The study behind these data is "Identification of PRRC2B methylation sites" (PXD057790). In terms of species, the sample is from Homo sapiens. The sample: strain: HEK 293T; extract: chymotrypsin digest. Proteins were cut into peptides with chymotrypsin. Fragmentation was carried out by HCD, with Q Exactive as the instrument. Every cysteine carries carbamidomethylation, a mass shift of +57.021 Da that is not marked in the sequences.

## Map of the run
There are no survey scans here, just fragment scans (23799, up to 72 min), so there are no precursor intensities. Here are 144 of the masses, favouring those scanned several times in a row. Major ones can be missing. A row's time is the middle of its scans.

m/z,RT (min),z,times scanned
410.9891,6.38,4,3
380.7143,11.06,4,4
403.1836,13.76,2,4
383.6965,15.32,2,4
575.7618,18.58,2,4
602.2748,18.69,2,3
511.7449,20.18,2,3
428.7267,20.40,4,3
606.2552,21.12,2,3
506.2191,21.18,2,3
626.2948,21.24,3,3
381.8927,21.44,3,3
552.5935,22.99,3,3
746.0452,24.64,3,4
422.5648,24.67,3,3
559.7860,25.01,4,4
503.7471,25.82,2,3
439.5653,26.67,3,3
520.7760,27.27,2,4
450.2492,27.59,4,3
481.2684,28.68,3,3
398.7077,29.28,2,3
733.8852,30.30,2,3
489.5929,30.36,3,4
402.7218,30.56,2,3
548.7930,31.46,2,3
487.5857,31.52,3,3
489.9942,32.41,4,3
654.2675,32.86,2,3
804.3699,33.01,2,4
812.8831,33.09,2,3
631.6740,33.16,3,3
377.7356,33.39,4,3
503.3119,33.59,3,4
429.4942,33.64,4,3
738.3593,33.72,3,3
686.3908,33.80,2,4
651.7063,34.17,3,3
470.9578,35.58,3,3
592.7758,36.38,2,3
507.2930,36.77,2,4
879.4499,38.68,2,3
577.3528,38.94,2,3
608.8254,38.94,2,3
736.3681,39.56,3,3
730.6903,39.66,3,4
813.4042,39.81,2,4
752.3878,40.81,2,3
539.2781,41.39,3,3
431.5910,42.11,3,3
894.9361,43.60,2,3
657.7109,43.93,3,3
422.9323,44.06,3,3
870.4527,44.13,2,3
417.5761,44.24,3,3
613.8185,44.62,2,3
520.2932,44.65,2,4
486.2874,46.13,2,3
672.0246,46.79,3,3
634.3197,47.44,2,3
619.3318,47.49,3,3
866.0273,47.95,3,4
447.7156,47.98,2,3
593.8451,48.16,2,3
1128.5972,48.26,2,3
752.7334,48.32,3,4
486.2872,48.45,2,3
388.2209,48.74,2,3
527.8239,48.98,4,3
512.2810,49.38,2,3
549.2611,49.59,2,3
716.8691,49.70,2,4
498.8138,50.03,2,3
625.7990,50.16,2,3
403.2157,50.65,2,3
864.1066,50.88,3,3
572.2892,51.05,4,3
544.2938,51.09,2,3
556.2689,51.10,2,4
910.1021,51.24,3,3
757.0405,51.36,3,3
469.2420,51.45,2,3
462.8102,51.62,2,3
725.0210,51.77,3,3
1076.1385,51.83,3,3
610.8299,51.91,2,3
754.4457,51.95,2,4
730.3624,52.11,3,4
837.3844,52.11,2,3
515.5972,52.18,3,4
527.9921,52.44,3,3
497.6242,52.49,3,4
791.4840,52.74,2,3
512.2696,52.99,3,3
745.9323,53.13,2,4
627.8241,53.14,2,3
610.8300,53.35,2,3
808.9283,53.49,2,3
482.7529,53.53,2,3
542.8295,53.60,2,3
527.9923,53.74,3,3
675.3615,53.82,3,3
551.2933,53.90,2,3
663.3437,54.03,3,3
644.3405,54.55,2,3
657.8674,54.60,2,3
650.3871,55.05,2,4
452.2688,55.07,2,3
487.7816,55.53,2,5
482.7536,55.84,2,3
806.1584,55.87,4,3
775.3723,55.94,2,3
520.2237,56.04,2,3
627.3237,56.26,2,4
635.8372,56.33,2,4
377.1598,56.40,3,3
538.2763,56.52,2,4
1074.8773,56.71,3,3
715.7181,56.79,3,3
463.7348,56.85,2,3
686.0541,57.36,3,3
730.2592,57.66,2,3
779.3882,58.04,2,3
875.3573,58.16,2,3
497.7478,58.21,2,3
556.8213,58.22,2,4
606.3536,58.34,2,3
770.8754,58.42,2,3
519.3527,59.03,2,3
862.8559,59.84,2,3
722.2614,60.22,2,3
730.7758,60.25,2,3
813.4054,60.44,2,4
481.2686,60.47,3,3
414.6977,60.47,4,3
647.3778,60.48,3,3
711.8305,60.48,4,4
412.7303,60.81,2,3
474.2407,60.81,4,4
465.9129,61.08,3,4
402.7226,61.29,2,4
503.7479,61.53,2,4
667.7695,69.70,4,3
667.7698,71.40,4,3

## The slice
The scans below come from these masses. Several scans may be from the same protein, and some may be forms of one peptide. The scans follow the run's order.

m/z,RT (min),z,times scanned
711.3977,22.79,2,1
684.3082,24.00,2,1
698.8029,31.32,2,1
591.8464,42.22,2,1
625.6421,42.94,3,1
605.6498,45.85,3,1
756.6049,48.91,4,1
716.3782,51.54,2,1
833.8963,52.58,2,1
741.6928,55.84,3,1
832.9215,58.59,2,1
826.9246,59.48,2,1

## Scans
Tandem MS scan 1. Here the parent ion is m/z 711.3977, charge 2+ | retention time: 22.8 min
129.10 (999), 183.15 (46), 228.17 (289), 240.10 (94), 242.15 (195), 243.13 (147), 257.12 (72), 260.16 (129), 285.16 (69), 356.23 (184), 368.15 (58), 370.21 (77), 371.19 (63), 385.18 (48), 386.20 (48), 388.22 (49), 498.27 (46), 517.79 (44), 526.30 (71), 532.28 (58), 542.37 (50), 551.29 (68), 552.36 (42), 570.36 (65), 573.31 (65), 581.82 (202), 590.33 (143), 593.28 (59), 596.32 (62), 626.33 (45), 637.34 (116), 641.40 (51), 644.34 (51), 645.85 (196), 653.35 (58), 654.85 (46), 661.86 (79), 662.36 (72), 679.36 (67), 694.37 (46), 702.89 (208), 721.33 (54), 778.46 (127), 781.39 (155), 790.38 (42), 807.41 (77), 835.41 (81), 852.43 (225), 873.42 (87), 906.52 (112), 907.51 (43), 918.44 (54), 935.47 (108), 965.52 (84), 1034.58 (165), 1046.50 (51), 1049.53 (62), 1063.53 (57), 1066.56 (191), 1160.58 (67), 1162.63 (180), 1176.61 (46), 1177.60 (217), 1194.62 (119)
Annotation:
m/z 260.16: y2
m/z 388.22: y3
m/z 644.34: y5
m/z 781.39: y6
m/z 852.43: y7
m/z 965.52: y8
m/z 1066.56: y9
m/z 1194.62: y10
m/z 661.86: y11^2
m/z 228.17: b2
m/z 356.23: b3
m/z 570.36: b5
m/z 641.40: b6
m/z 778.46: b7
m/z 906.52: b8
m/z 1034.58: b9
m/z 517.79: b9^2
m/z 1162.63: b10
m/z 581.82: b10^2
m/z 645.85: b11^2
m/z 242.15: y2-H2O
m/z 243.13: y2-NH3
m/z 370.21: y3-H2O
m/z 371.19: y3-NH3
m/z 498.27: y4-H2O
m/z 835.41: y7-NH3
m/z 1049.53: y9-NH3
m/z 1176.61: y10-H2O
m/z 1177.60: y10-NH3
m/z 653.35: y11-NH3^2
m/z 637.34: b11-NH3^2
m/z 702.89: prec-NH3^2
m/z 257.12: int QQ
m/z 385.18: int QQQ
Putative peptide: VKQTIAHQQQQL [99%]
From: Poly(U)-binding-splicing factor PUF60 (PUF60, Q9UHX1)

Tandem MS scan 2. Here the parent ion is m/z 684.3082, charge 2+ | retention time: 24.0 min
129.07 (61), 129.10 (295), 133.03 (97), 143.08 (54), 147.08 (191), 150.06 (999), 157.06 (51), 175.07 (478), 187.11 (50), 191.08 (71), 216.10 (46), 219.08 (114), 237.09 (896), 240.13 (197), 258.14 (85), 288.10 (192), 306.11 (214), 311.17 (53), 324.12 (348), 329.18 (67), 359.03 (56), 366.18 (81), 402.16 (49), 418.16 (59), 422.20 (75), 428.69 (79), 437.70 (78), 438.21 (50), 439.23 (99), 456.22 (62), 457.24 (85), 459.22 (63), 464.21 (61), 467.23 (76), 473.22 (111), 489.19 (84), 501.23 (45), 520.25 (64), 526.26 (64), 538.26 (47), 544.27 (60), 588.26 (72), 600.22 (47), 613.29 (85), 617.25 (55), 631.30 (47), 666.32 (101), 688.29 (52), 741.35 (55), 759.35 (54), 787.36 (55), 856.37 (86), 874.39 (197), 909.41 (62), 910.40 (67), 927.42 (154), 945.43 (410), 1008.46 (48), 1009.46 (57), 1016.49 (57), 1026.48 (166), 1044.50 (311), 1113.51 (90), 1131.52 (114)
Annotation:
m/z 150.06: y1
m/z 237.09: y2
m/z 324.12: y3
m/z 258.14: b2
m/z 329.18: b3
m/z 457.24: b4
m/z 544.27: b5
m/z 631.30: b6
m/z 759.35: b7
m/z 874.39: b8
m/z 437.70: b8^2
m/z 945.43: b9
m/z 473.22: b9^2
m/z 1044.50: b10
m/z 1131.52: b11
m/z 219.08: y2-H2O
m/z 306.11: y3-H2O
m/z 240.13: b2-H2O
m/z 311.17: b3-H2O
m/z 439.23: b4-H2O
m/z 526.26: b5-H2O
m/z 613.29: b6-H2O
m/z 741.35: b7-H2O
m/z 856.37: b8-H2O
m/z 428.69: b8-H2O^2
m/z 927.42: b9-H2O
m/z 464.21: b9-H2O^2
m/z 1026.48: b10-H2O
m/z 1113.51: b11-H2O
m/z 1016.49: a10
m/z 147.08: int SS-CO
m/z 157.06: int SS-H2O
m/z 175.07: int SS
m/z 187.11: int VS
m/z 216.10: int QS
m/z 402.16: int SQDA
m/z 418.16: int SSQD
Putative peptide: EKAQSSQDAVSSM [99%]
From: Poly(U)-binding-splicing factor PUF60 (PUF60, Q9UHX1)

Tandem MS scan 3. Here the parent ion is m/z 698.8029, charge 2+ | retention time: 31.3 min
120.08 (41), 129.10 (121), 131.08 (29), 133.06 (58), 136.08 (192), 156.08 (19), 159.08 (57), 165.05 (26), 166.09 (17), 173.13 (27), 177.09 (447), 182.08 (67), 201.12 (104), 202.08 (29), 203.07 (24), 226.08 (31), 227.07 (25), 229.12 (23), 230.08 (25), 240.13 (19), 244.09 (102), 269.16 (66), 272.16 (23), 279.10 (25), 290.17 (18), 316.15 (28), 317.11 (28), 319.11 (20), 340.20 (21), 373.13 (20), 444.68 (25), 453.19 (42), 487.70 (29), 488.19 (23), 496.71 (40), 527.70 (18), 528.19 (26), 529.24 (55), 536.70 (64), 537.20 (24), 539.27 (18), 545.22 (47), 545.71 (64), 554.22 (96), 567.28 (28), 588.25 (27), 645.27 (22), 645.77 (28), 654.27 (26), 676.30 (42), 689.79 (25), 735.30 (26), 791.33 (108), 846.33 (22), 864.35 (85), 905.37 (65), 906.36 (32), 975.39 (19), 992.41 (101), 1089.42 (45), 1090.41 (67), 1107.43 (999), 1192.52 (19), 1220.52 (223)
Annotation:
m/z 177.09: y2
m/z 290.17: y3
m/z 244.09: b2
m/z 373.13: b3
m/z 529.24: b4
m/z 676.30: b5
m/z 791.33: b6
m/z 905.37: b7
m/z 453.19: b7^2
m/z 992.41: b8
m/z 496.71: b8^2
m/z 1107.43: b9
m/z 554.22: b9^2
m/z 1220.52: b10
m/z 654.27: b11^2
m/z 159.08: y2-H2O
m/z 272.16: y3-H2O
m/z 226.08: b2-H2O
m/z 227.07: b2-NH3
m/z 444.68: b7-NH3^2
m/z 975.39: b8-NH3
m/z 487.70: b8-H2O^2
m/z 488.19: b8-NH3^2
m/z 1089.42: b9-H2O
m/z 1090.41: b9-NH3
m/z 545.22: b9-H2O^2
m/z 545.71: b9-NH3^2
m/z 645.27: b11-H2O^2
m/z 645.77: b11-NH3^2
m/z 1192.52: a10
m/z 173.13: int LS-CO
m/z 201.12: int LS
m/z 202.08: int NS
m/z 203.07: int SD
m/z 229.12: int DL
m/z 230.08: int DN
m/z 316.15: int SDL
m/z 317.11: int DNS
m/z 120.08: F immonium
Putative peptide: DQERFDNSDLSA [99%]
From: Poly(U)-binding-splicing factor PUF60 (PUF60, Q9UHX1)

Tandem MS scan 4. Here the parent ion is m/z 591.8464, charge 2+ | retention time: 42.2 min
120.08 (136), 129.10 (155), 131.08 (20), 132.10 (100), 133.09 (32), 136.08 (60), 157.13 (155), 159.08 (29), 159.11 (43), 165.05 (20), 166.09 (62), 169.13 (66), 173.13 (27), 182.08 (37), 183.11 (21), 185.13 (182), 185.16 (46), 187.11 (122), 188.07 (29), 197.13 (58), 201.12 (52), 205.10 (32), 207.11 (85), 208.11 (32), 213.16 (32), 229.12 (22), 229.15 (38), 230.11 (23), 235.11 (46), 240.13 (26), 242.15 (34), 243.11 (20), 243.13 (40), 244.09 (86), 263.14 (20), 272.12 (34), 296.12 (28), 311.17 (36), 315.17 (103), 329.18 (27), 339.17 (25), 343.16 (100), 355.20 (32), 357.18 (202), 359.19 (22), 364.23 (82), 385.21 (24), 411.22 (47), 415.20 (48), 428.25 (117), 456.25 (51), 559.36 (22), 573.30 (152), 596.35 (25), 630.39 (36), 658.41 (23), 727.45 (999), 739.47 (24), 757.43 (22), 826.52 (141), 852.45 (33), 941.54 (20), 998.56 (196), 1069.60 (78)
Annotation:
m/z 132.10: y1
m/z 559.36: y5
m/z 630.39: y6
m/z 727.45: y7
m/z 364.23: y7^2
m/z 826.52: y8
m/z 941.54: y9
m/z 998.56: y10
m/z 1069.60: y11
m/z 185.13: b2
m/z 242.15: b3
m/z 357.18: b4
m/z 456.25: b5
m/z 339.17: b4-H2O
m/z 157.13: a2
m/z 329.18: a4
m/z 428.25: a5
m/z 169.13: int VP-CO
m/z 173.13: int SI-CO
m/z 183.11: int SI-H2O
m/z 197.13: int VP
m/z 201.12: int SI
m/z 240.13: int PAA
m/z 244.09: int AGD
m/z 272.12: int GDV
m/z 343.16: int AGDV
m/z 596.35: int PAARSI
Putative peptide: LAGDVPAARSIL [99%]
From: Pre-mRNA-processing factor 6 (PRPF6, O94906)

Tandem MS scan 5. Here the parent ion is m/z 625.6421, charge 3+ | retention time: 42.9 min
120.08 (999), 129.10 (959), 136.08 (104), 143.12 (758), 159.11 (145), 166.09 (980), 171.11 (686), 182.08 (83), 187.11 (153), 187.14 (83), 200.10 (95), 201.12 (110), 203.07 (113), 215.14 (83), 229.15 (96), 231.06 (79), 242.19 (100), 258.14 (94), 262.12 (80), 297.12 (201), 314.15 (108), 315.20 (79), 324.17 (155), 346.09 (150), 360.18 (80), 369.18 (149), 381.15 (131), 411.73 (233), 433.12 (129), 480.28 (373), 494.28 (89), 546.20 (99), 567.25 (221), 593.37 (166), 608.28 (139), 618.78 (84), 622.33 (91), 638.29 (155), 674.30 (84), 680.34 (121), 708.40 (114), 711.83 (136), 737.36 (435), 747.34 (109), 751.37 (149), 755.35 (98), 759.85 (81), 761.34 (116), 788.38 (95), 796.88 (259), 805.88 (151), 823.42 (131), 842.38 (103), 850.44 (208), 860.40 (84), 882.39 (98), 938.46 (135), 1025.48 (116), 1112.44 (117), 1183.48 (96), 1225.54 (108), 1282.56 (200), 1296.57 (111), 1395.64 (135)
Annotation:
m/z 166.09: y1
m/z 480.28: y4
m/z 593.37: y5
m/z 708.40: y6
m/z 823.42: y7
m/z 938.46: y8
m/z 1025.48: y9
m/z 759.85: y13^2
m/z 171.11: b2
m/z 258.14: b3
m/z 622.33: b6
m/z 737.36: b7
m/z 369.18: b7^2
m/z 850.44: b8
m/z 1282.56: b12
m/z 1395.64: b13
m/z 805.88: b15^2
m/z 618.78: y11-NH3^2
m/z 360.18: b7-H2O^2
m/z 796.88: b15-H2O^2
m/z 143.12: a2
m/z 159.11: int SV-CO
m/z 187.11: int SV
m/z 201.12: int LS
m/z 203.07: int SD
m/z 231.06: int DD
m/z 242.19: int IK
m/z 315.20: int KSV
m/z 324.17: int SVH
m/z 346.09: int DDD
m/z 381.15: int HQD
m/z 433.12: int SDDD
m/z 120.08: F immonium
Putative peptide: VASVHQDLSDDDIKSVF [99%]
From: Poly(U)-binding-splicing factor PUF60 (PUF60, Q9UHX1)

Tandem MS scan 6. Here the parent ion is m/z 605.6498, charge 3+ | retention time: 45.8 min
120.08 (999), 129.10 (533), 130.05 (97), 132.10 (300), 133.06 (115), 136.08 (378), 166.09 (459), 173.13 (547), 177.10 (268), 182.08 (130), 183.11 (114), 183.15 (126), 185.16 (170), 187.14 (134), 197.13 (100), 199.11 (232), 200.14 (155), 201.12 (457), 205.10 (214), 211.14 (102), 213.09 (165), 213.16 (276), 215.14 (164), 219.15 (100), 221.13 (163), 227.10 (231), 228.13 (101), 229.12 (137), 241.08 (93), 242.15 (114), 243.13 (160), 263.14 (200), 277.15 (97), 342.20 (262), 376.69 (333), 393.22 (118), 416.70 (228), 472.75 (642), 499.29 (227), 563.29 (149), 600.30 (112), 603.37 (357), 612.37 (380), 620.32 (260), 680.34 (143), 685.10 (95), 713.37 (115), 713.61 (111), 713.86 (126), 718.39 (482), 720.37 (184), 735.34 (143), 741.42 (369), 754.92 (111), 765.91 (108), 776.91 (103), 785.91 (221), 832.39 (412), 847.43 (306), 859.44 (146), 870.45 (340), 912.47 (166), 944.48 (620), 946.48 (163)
Annotation:
m/z 132.10: y1
m/z 263.14: y2
m/z 603.37: y5
m/z 718.39: y6
m/z 847.43: y7
m/z 944.48: y8
m/z 472.75: y8^2
m/z 200.14: b2
m/z 499.29: b5
m/z 612.37: b6
m/z 741.42: b7
m/z 870.45: b8
m/z 713.86: y12-H2O^2
m/z 183.11: b2-NH3
m/z 242.15: int AAV
m/z 342.20: int VEL
Putative peptide: KAAVELEEPEDARIML with an M+1 precursor [99%]
From: Pre-mRNA-processing factor 6 (PRPF6, O94906)

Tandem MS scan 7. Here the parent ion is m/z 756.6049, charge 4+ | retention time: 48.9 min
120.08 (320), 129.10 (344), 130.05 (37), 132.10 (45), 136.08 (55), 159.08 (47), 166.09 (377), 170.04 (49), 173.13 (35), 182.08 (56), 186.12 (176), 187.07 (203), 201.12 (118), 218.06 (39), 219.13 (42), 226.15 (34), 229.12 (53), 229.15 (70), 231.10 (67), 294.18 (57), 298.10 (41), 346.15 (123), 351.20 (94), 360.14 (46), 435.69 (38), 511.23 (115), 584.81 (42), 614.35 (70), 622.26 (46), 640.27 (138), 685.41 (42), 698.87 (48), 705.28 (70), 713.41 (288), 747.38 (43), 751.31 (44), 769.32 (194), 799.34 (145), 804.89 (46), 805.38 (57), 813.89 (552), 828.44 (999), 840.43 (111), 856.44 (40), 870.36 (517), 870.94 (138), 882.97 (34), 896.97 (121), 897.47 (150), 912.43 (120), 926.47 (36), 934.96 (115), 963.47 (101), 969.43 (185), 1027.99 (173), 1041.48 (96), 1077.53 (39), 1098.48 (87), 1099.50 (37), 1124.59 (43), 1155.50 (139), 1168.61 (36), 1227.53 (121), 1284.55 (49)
Annotation:
m/z 166.09: y1
m/z 294.18: y2
m/z 351.20: y3
m/z 511.23: y4
m/z 640.27: y5
m/z 769.32: y6
m/z 870.36: y7
m/z 435.69: y7^2
m/z 969.43: y8
m/z 1098.48: y9
m/z 1155.50: y10
m/z 1284.55: y11
m/z 614.35: b5
m/z 713.41: b6
m/z 828.44: b7
m/z 1168.61: b10
m/z 584.81: b10^2
m/z 698.87: b12^2
m/z 813.89: b14^2
m/z 934.96: b16^2
m/z 963.47: b17^2
m/z 1027.99: b18^2
m/z 1077.53: b19^2
m/z 622.26: y5-H2O
m/z 751.31: y6-H2O
m/z 747.38: b13-H2O^2
m/z 804.89: b14-H2O^2
m/z 805.38: b14-NH3^2
m/z 685.41: a6
m/z 159.08: int EG-CO
m/z 173.13: int VT-CO
m/z 186.12: int GK
m/z 187.07: int EG
m/z 201.12: int VT
m/z 218.06: int CG
m/z 226.15: int PK
m/z 229.12: int DI
m/z 231.10: int TE
m/z 346.15: int CGK
m/z 360.14: int TEE
m/z 120.08: F immonium
Putative peptide: VLRNMVDPKDIDDDLEGEVTEECGKF [99%]
From: Poly(U)-binding-splicing factor PUF60 (PUF60, Q9UHX1)

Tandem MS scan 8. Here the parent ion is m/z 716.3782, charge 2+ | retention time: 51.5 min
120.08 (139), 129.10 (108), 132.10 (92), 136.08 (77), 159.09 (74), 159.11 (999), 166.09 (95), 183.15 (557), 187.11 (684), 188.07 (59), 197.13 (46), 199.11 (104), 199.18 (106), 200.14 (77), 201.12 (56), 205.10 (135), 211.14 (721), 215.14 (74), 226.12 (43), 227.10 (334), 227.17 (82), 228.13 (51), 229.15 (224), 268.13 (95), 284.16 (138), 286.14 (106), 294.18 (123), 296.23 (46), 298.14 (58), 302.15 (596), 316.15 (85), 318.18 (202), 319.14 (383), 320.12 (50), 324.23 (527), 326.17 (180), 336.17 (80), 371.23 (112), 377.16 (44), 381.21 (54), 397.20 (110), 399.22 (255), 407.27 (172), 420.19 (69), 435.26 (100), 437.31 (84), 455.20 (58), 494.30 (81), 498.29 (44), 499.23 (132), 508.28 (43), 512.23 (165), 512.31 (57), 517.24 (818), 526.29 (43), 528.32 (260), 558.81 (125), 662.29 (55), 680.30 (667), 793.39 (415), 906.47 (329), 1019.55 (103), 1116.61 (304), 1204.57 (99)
Annotation:
m/z 319.14: y2
m/z 420.19: y3
m/z 517.24: y4
m/z 680.30: y5
m/z 793.39: y6
m/z 906.47: y7
m/z 1019.55: y8
m/z 1116.61: y9
m/z 558.81: y9^2
m/z 187.11: b2
m/z 316.15: b3
m/z 526.29: b5
m/z 499.23: y4-H2O
m/z 662.29: y5-H2O
m/z 298.14: b3-H2O
m/z 508.28: b5-H2O
m/z 159.11: a2
m/z 498.29: a5
m/z 183.15: int PL-CO
m/z 199.11: int PT
m/z 199.18: int LL-CO
m/z 211.14: int PL
m/z 227.10: int EP
m/z 227.17: int LL
m/z 324.23: int PLL
m/z 326.17: int VEP
m/z 336.17: int PTH
m/z 437.31: int PLLI
m/z 136.08: Y immonium
Putative peptide: SVEPLLIYPTHY [99%]
From: Procollagen galactosyltransferase 1 (COLGALT1, Q8NBJ5)

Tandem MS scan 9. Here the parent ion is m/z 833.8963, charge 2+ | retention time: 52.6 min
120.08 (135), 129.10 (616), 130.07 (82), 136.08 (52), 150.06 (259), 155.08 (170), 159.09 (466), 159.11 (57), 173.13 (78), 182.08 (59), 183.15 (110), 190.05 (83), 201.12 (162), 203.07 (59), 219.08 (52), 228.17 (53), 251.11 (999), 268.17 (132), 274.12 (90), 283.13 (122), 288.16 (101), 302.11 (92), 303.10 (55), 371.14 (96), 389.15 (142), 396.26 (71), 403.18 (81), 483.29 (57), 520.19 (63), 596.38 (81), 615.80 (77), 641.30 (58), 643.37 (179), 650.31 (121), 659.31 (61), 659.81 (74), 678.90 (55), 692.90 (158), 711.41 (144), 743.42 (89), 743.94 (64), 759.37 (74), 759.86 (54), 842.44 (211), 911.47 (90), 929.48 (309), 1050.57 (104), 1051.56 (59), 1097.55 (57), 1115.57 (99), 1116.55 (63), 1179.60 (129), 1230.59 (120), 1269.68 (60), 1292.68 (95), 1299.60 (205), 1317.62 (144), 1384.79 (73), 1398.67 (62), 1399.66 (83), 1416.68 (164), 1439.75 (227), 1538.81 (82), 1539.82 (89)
Annotation:
m/z 150.06: y1
m/z 251.11: y2
m/z 155.08: b2
m/z 268.17: b3
m/z 396.26: b4
m/z 483.29: b5
m/z 596.38: b6
m/z 711.41: b7
m/z 842.44: b8
m/z 929.48: b9
m/z 1115.57: b10
m/z 1230.59: b11
m/z 615.80: b11^2
m/z 1317.62: b12
m/z 659.31: b12^2
m/z 1416.68: b13
m/z 759.37: b14^2
m/z 911.47: b9-H2O
m/z 1097.55: b10-H2O
m/z 1299.60: b12-H2O
m/z 650.31: b12-H2O^2
m/z 1398.67: b13-H2O
m/z 1399.66: b13-NH3
m/z 173.13: int SI-CO
m/z 201.12: int SI
m/z 203.07: int DS
m/z 219.08: int MS
m/z 274.12: int SW
m/z 288.16: int SVT
m/z 302.11: int WD
m/z 371.14: int SWD-H2O
m/z 389.15: int SWD
m/z 403.18: int DSVT
m/z 520.19: int DMSW
m/z 159.09: W immonium
m/z 659.81: b12^2 isotope
Putative peptide: GPIKSIDMSWDSVTM [99%]
From: Poly(U)-binding-splicing factor PUF60 (PUF60, Q9UHX1)

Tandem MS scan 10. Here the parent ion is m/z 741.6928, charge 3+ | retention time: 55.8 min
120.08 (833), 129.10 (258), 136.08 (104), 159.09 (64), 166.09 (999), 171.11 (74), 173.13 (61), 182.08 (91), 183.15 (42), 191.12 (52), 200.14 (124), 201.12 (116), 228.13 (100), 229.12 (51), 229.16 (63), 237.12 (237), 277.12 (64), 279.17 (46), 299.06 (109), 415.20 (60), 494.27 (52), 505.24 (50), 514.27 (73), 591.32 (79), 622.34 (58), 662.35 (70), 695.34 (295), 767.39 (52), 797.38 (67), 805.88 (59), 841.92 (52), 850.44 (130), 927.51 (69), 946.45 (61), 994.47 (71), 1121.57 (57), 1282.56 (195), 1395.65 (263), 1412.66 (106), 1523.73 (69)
Annotation:
m/z 166.09: y1
m/z 237.12: y2
m/z 171.11: b2
m/z 494.27: b5
m/z 622.34: b6
m/z 850.44: b8
m/z 1282.56: b12
m/z 1395.65: b13
m/z 1523.73: b14
m/z 805.88: b15^2
m/z 797.38: b15-NH3^2
m/z 173.13: int LS-CO
m/z 201.12: int LS
m/z 229.12: int DL
m/z 277.12: int FE
m/z 120.08: F immonium
Putative peptide: VASVHQDLSDDDIKSVFEAF with an M+1 precursor [99%]
From: Poly(U)-binding-splicing factor PUF60 (PUF60, Q9UHX1)

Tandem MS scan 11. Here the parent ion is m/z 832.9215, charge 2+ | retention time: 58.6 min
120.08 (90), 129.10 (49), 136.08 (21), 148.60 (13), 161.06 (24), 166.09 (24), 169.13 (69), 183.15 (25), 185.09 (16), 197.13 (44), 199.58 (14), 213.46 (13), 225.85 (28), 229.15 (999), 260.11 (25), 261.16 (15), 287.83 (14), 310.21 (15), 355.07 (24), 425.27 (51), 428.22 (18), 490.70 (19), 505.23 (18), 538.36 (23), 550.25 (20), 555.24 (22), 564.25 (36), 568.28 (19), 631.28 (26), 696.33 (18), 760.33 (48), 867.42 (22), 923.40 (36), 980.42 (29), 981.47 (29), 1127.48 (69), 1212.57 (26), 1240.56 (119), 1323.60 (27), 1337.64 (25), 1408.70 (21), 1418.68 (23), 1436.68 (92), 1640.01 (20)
Annotation:
m/z 229.15: y2
m/z 425.27: y4
m/z 538.36: y5
m/z 260.11: b2
m/z 631.28: b5
m/z 760.33: b6
m/z 923.40: b7
m/z 980.42: b8
m/z 490.70: b8^2
m/z 1127.48: b9
m/z 564.25: b9^2
m/z 1240.56: b10
m/z 1337.64: b11
m/z 1436.68: b12
m/z 310.21: y3-H2O
m/z 555.24: b9-H2O^2
m/z 1418.68: b12-H2O
m/z 1212.57: a10
m/z 169.13: int PV-CO
m/z 197.13: int PV
m/z 261.16: int FL
m/z 550.25: int KEEY
m/z 120.08: F immonium
m/z 136.08: Y immonium
Putative peptide: VCNKEEYGFLPVPL [99%]
From: Procollagen galactosyltransferase 1 (COLGALT1, Q8NBJ5)

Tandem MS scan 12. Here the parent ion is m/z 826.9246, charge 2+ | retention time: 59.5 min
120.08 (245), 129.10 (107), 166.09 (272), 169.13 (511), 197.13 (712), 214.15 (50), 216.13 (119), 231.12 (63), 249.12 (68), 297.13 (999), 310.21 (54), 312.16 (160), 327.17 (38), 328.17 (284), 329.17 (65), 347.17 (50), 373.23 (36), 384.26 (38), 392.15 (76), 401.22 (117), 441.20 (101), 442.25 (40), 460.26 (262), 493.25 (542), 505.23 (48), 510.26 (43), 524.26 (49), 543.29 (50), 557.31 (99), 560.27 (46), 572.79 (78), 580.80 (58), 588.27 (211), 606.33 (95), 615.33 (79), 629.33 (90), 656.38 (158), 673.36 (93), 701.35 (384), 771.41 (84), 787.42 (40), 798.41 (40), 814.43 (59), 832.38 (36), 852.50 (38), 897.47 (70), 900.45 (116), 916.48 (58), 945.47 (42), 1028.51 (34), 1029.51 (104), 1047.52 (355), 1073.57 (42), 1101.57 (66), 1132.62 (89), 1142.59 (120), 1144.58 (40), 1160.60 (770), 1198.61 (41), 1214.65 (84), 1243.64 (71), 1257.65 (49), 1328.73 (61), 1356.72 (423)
Annotation:
m/z 166.09: y1
m/z 297.13: y2
m/z 493.25: y4
m/z 606.33: y5
m/z 216.13: b2
m/z 347.17: b3
m/z 460.26: b4
m/z 557.31: b5
m/z 656.38: b6
m/z 771.41: b7
m/z 900.45: b8
m/z 1047.52: b9
m/z 524.26: b9^2
m/z 1160.60: b10
m/z 580.80: b10^2
m/z 1257.65: b11
m/z 629.33: b11^2
m/z 1356.72: b12
m/z 329.17: b3-H2O
m/z 442.25: b4-H2O
m/z 1029.51: b9-H2O
m/z 1142.59: b10-H2O
m/z 1328.73: a12
m/z 169.13: int PV-CO
m/z 197.13: int PV
m/z 231.12: int VM
m/z 310.21: int LPV
m/z 312.16: int PVD
m/z 328.17: int PVM
m/z 373.23: int KML
m/z 392.15: int DEF
m/z 441.20: int PVDE
m/z 505.23: int DEFL
m/z 588.27: int PVDEF
m/z 701.35: int PVDEFL
m/z 120.08: F immonium
Putative peptide: SKMLPVDEFLPVMF [99%]
From: Procollagen galactosyltransferase 1 (COLGALT1, Q8NBJ5)

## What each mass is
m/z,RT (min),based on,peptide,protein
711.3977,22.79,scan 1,VKQTIAHQQQQL,PUF60
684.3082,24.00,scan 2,EKAQSSQDAVSSM,PUF60
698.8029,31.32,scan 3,DQERFDNSDLSA,PUF60
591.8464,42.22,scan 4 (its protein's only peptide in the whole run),LAGDVPAARSIL,PRPF6 (rests on one peptide)
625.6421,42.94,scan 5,VASVHQDLSDDDIKSVF,PUF60
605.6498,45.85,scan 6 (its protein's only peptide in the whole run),KAAVELEEPEDARIML with an M+1 precursor,PRPF6 (rests on one peptide)
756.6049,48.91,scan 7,VLRNMVDPKDIDDDLEGEVTEECGKF,PUF60
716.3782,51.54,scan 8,SVEPLLIYPTHY,COLGALT1
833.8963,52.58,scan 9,GPIKSIDMSWDSVTM,PUF60
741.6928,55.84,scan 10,VASVHQDLSDDDIKSVFEAF with an M+1 precursor,PUF60
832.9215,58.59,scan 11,VCNKEEYGFLPVPL,COLGALT1
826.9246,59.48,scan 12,SKMLPVDEFLPVMF,COLGALT1

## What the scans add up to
- Scans 1, 2, 3, 5, 7, 9 and 10: 7 peptides of Poly(U)-binding-splicing factor PUF60 (PUF60, Q9UHX1). These scans cover residues 84-95, 153-167, 230-249, 275-287, 465-490 and 548-559 of its 559 residues.
- Scans 4 and 6: 2 peptides of Pre-mRNA-processing factor 6 (PRPF6, O94906). These scans cover residues 408-423 and 620-631 of its 941 residues.
- Scans 8, 11 and 12: 3 peptides of Procollagen galactosyltransferase 1 (COLGALT1, Q8NBJ5). These scans cover residues 282-295, 516-529 and 550-561 of its 622 residues.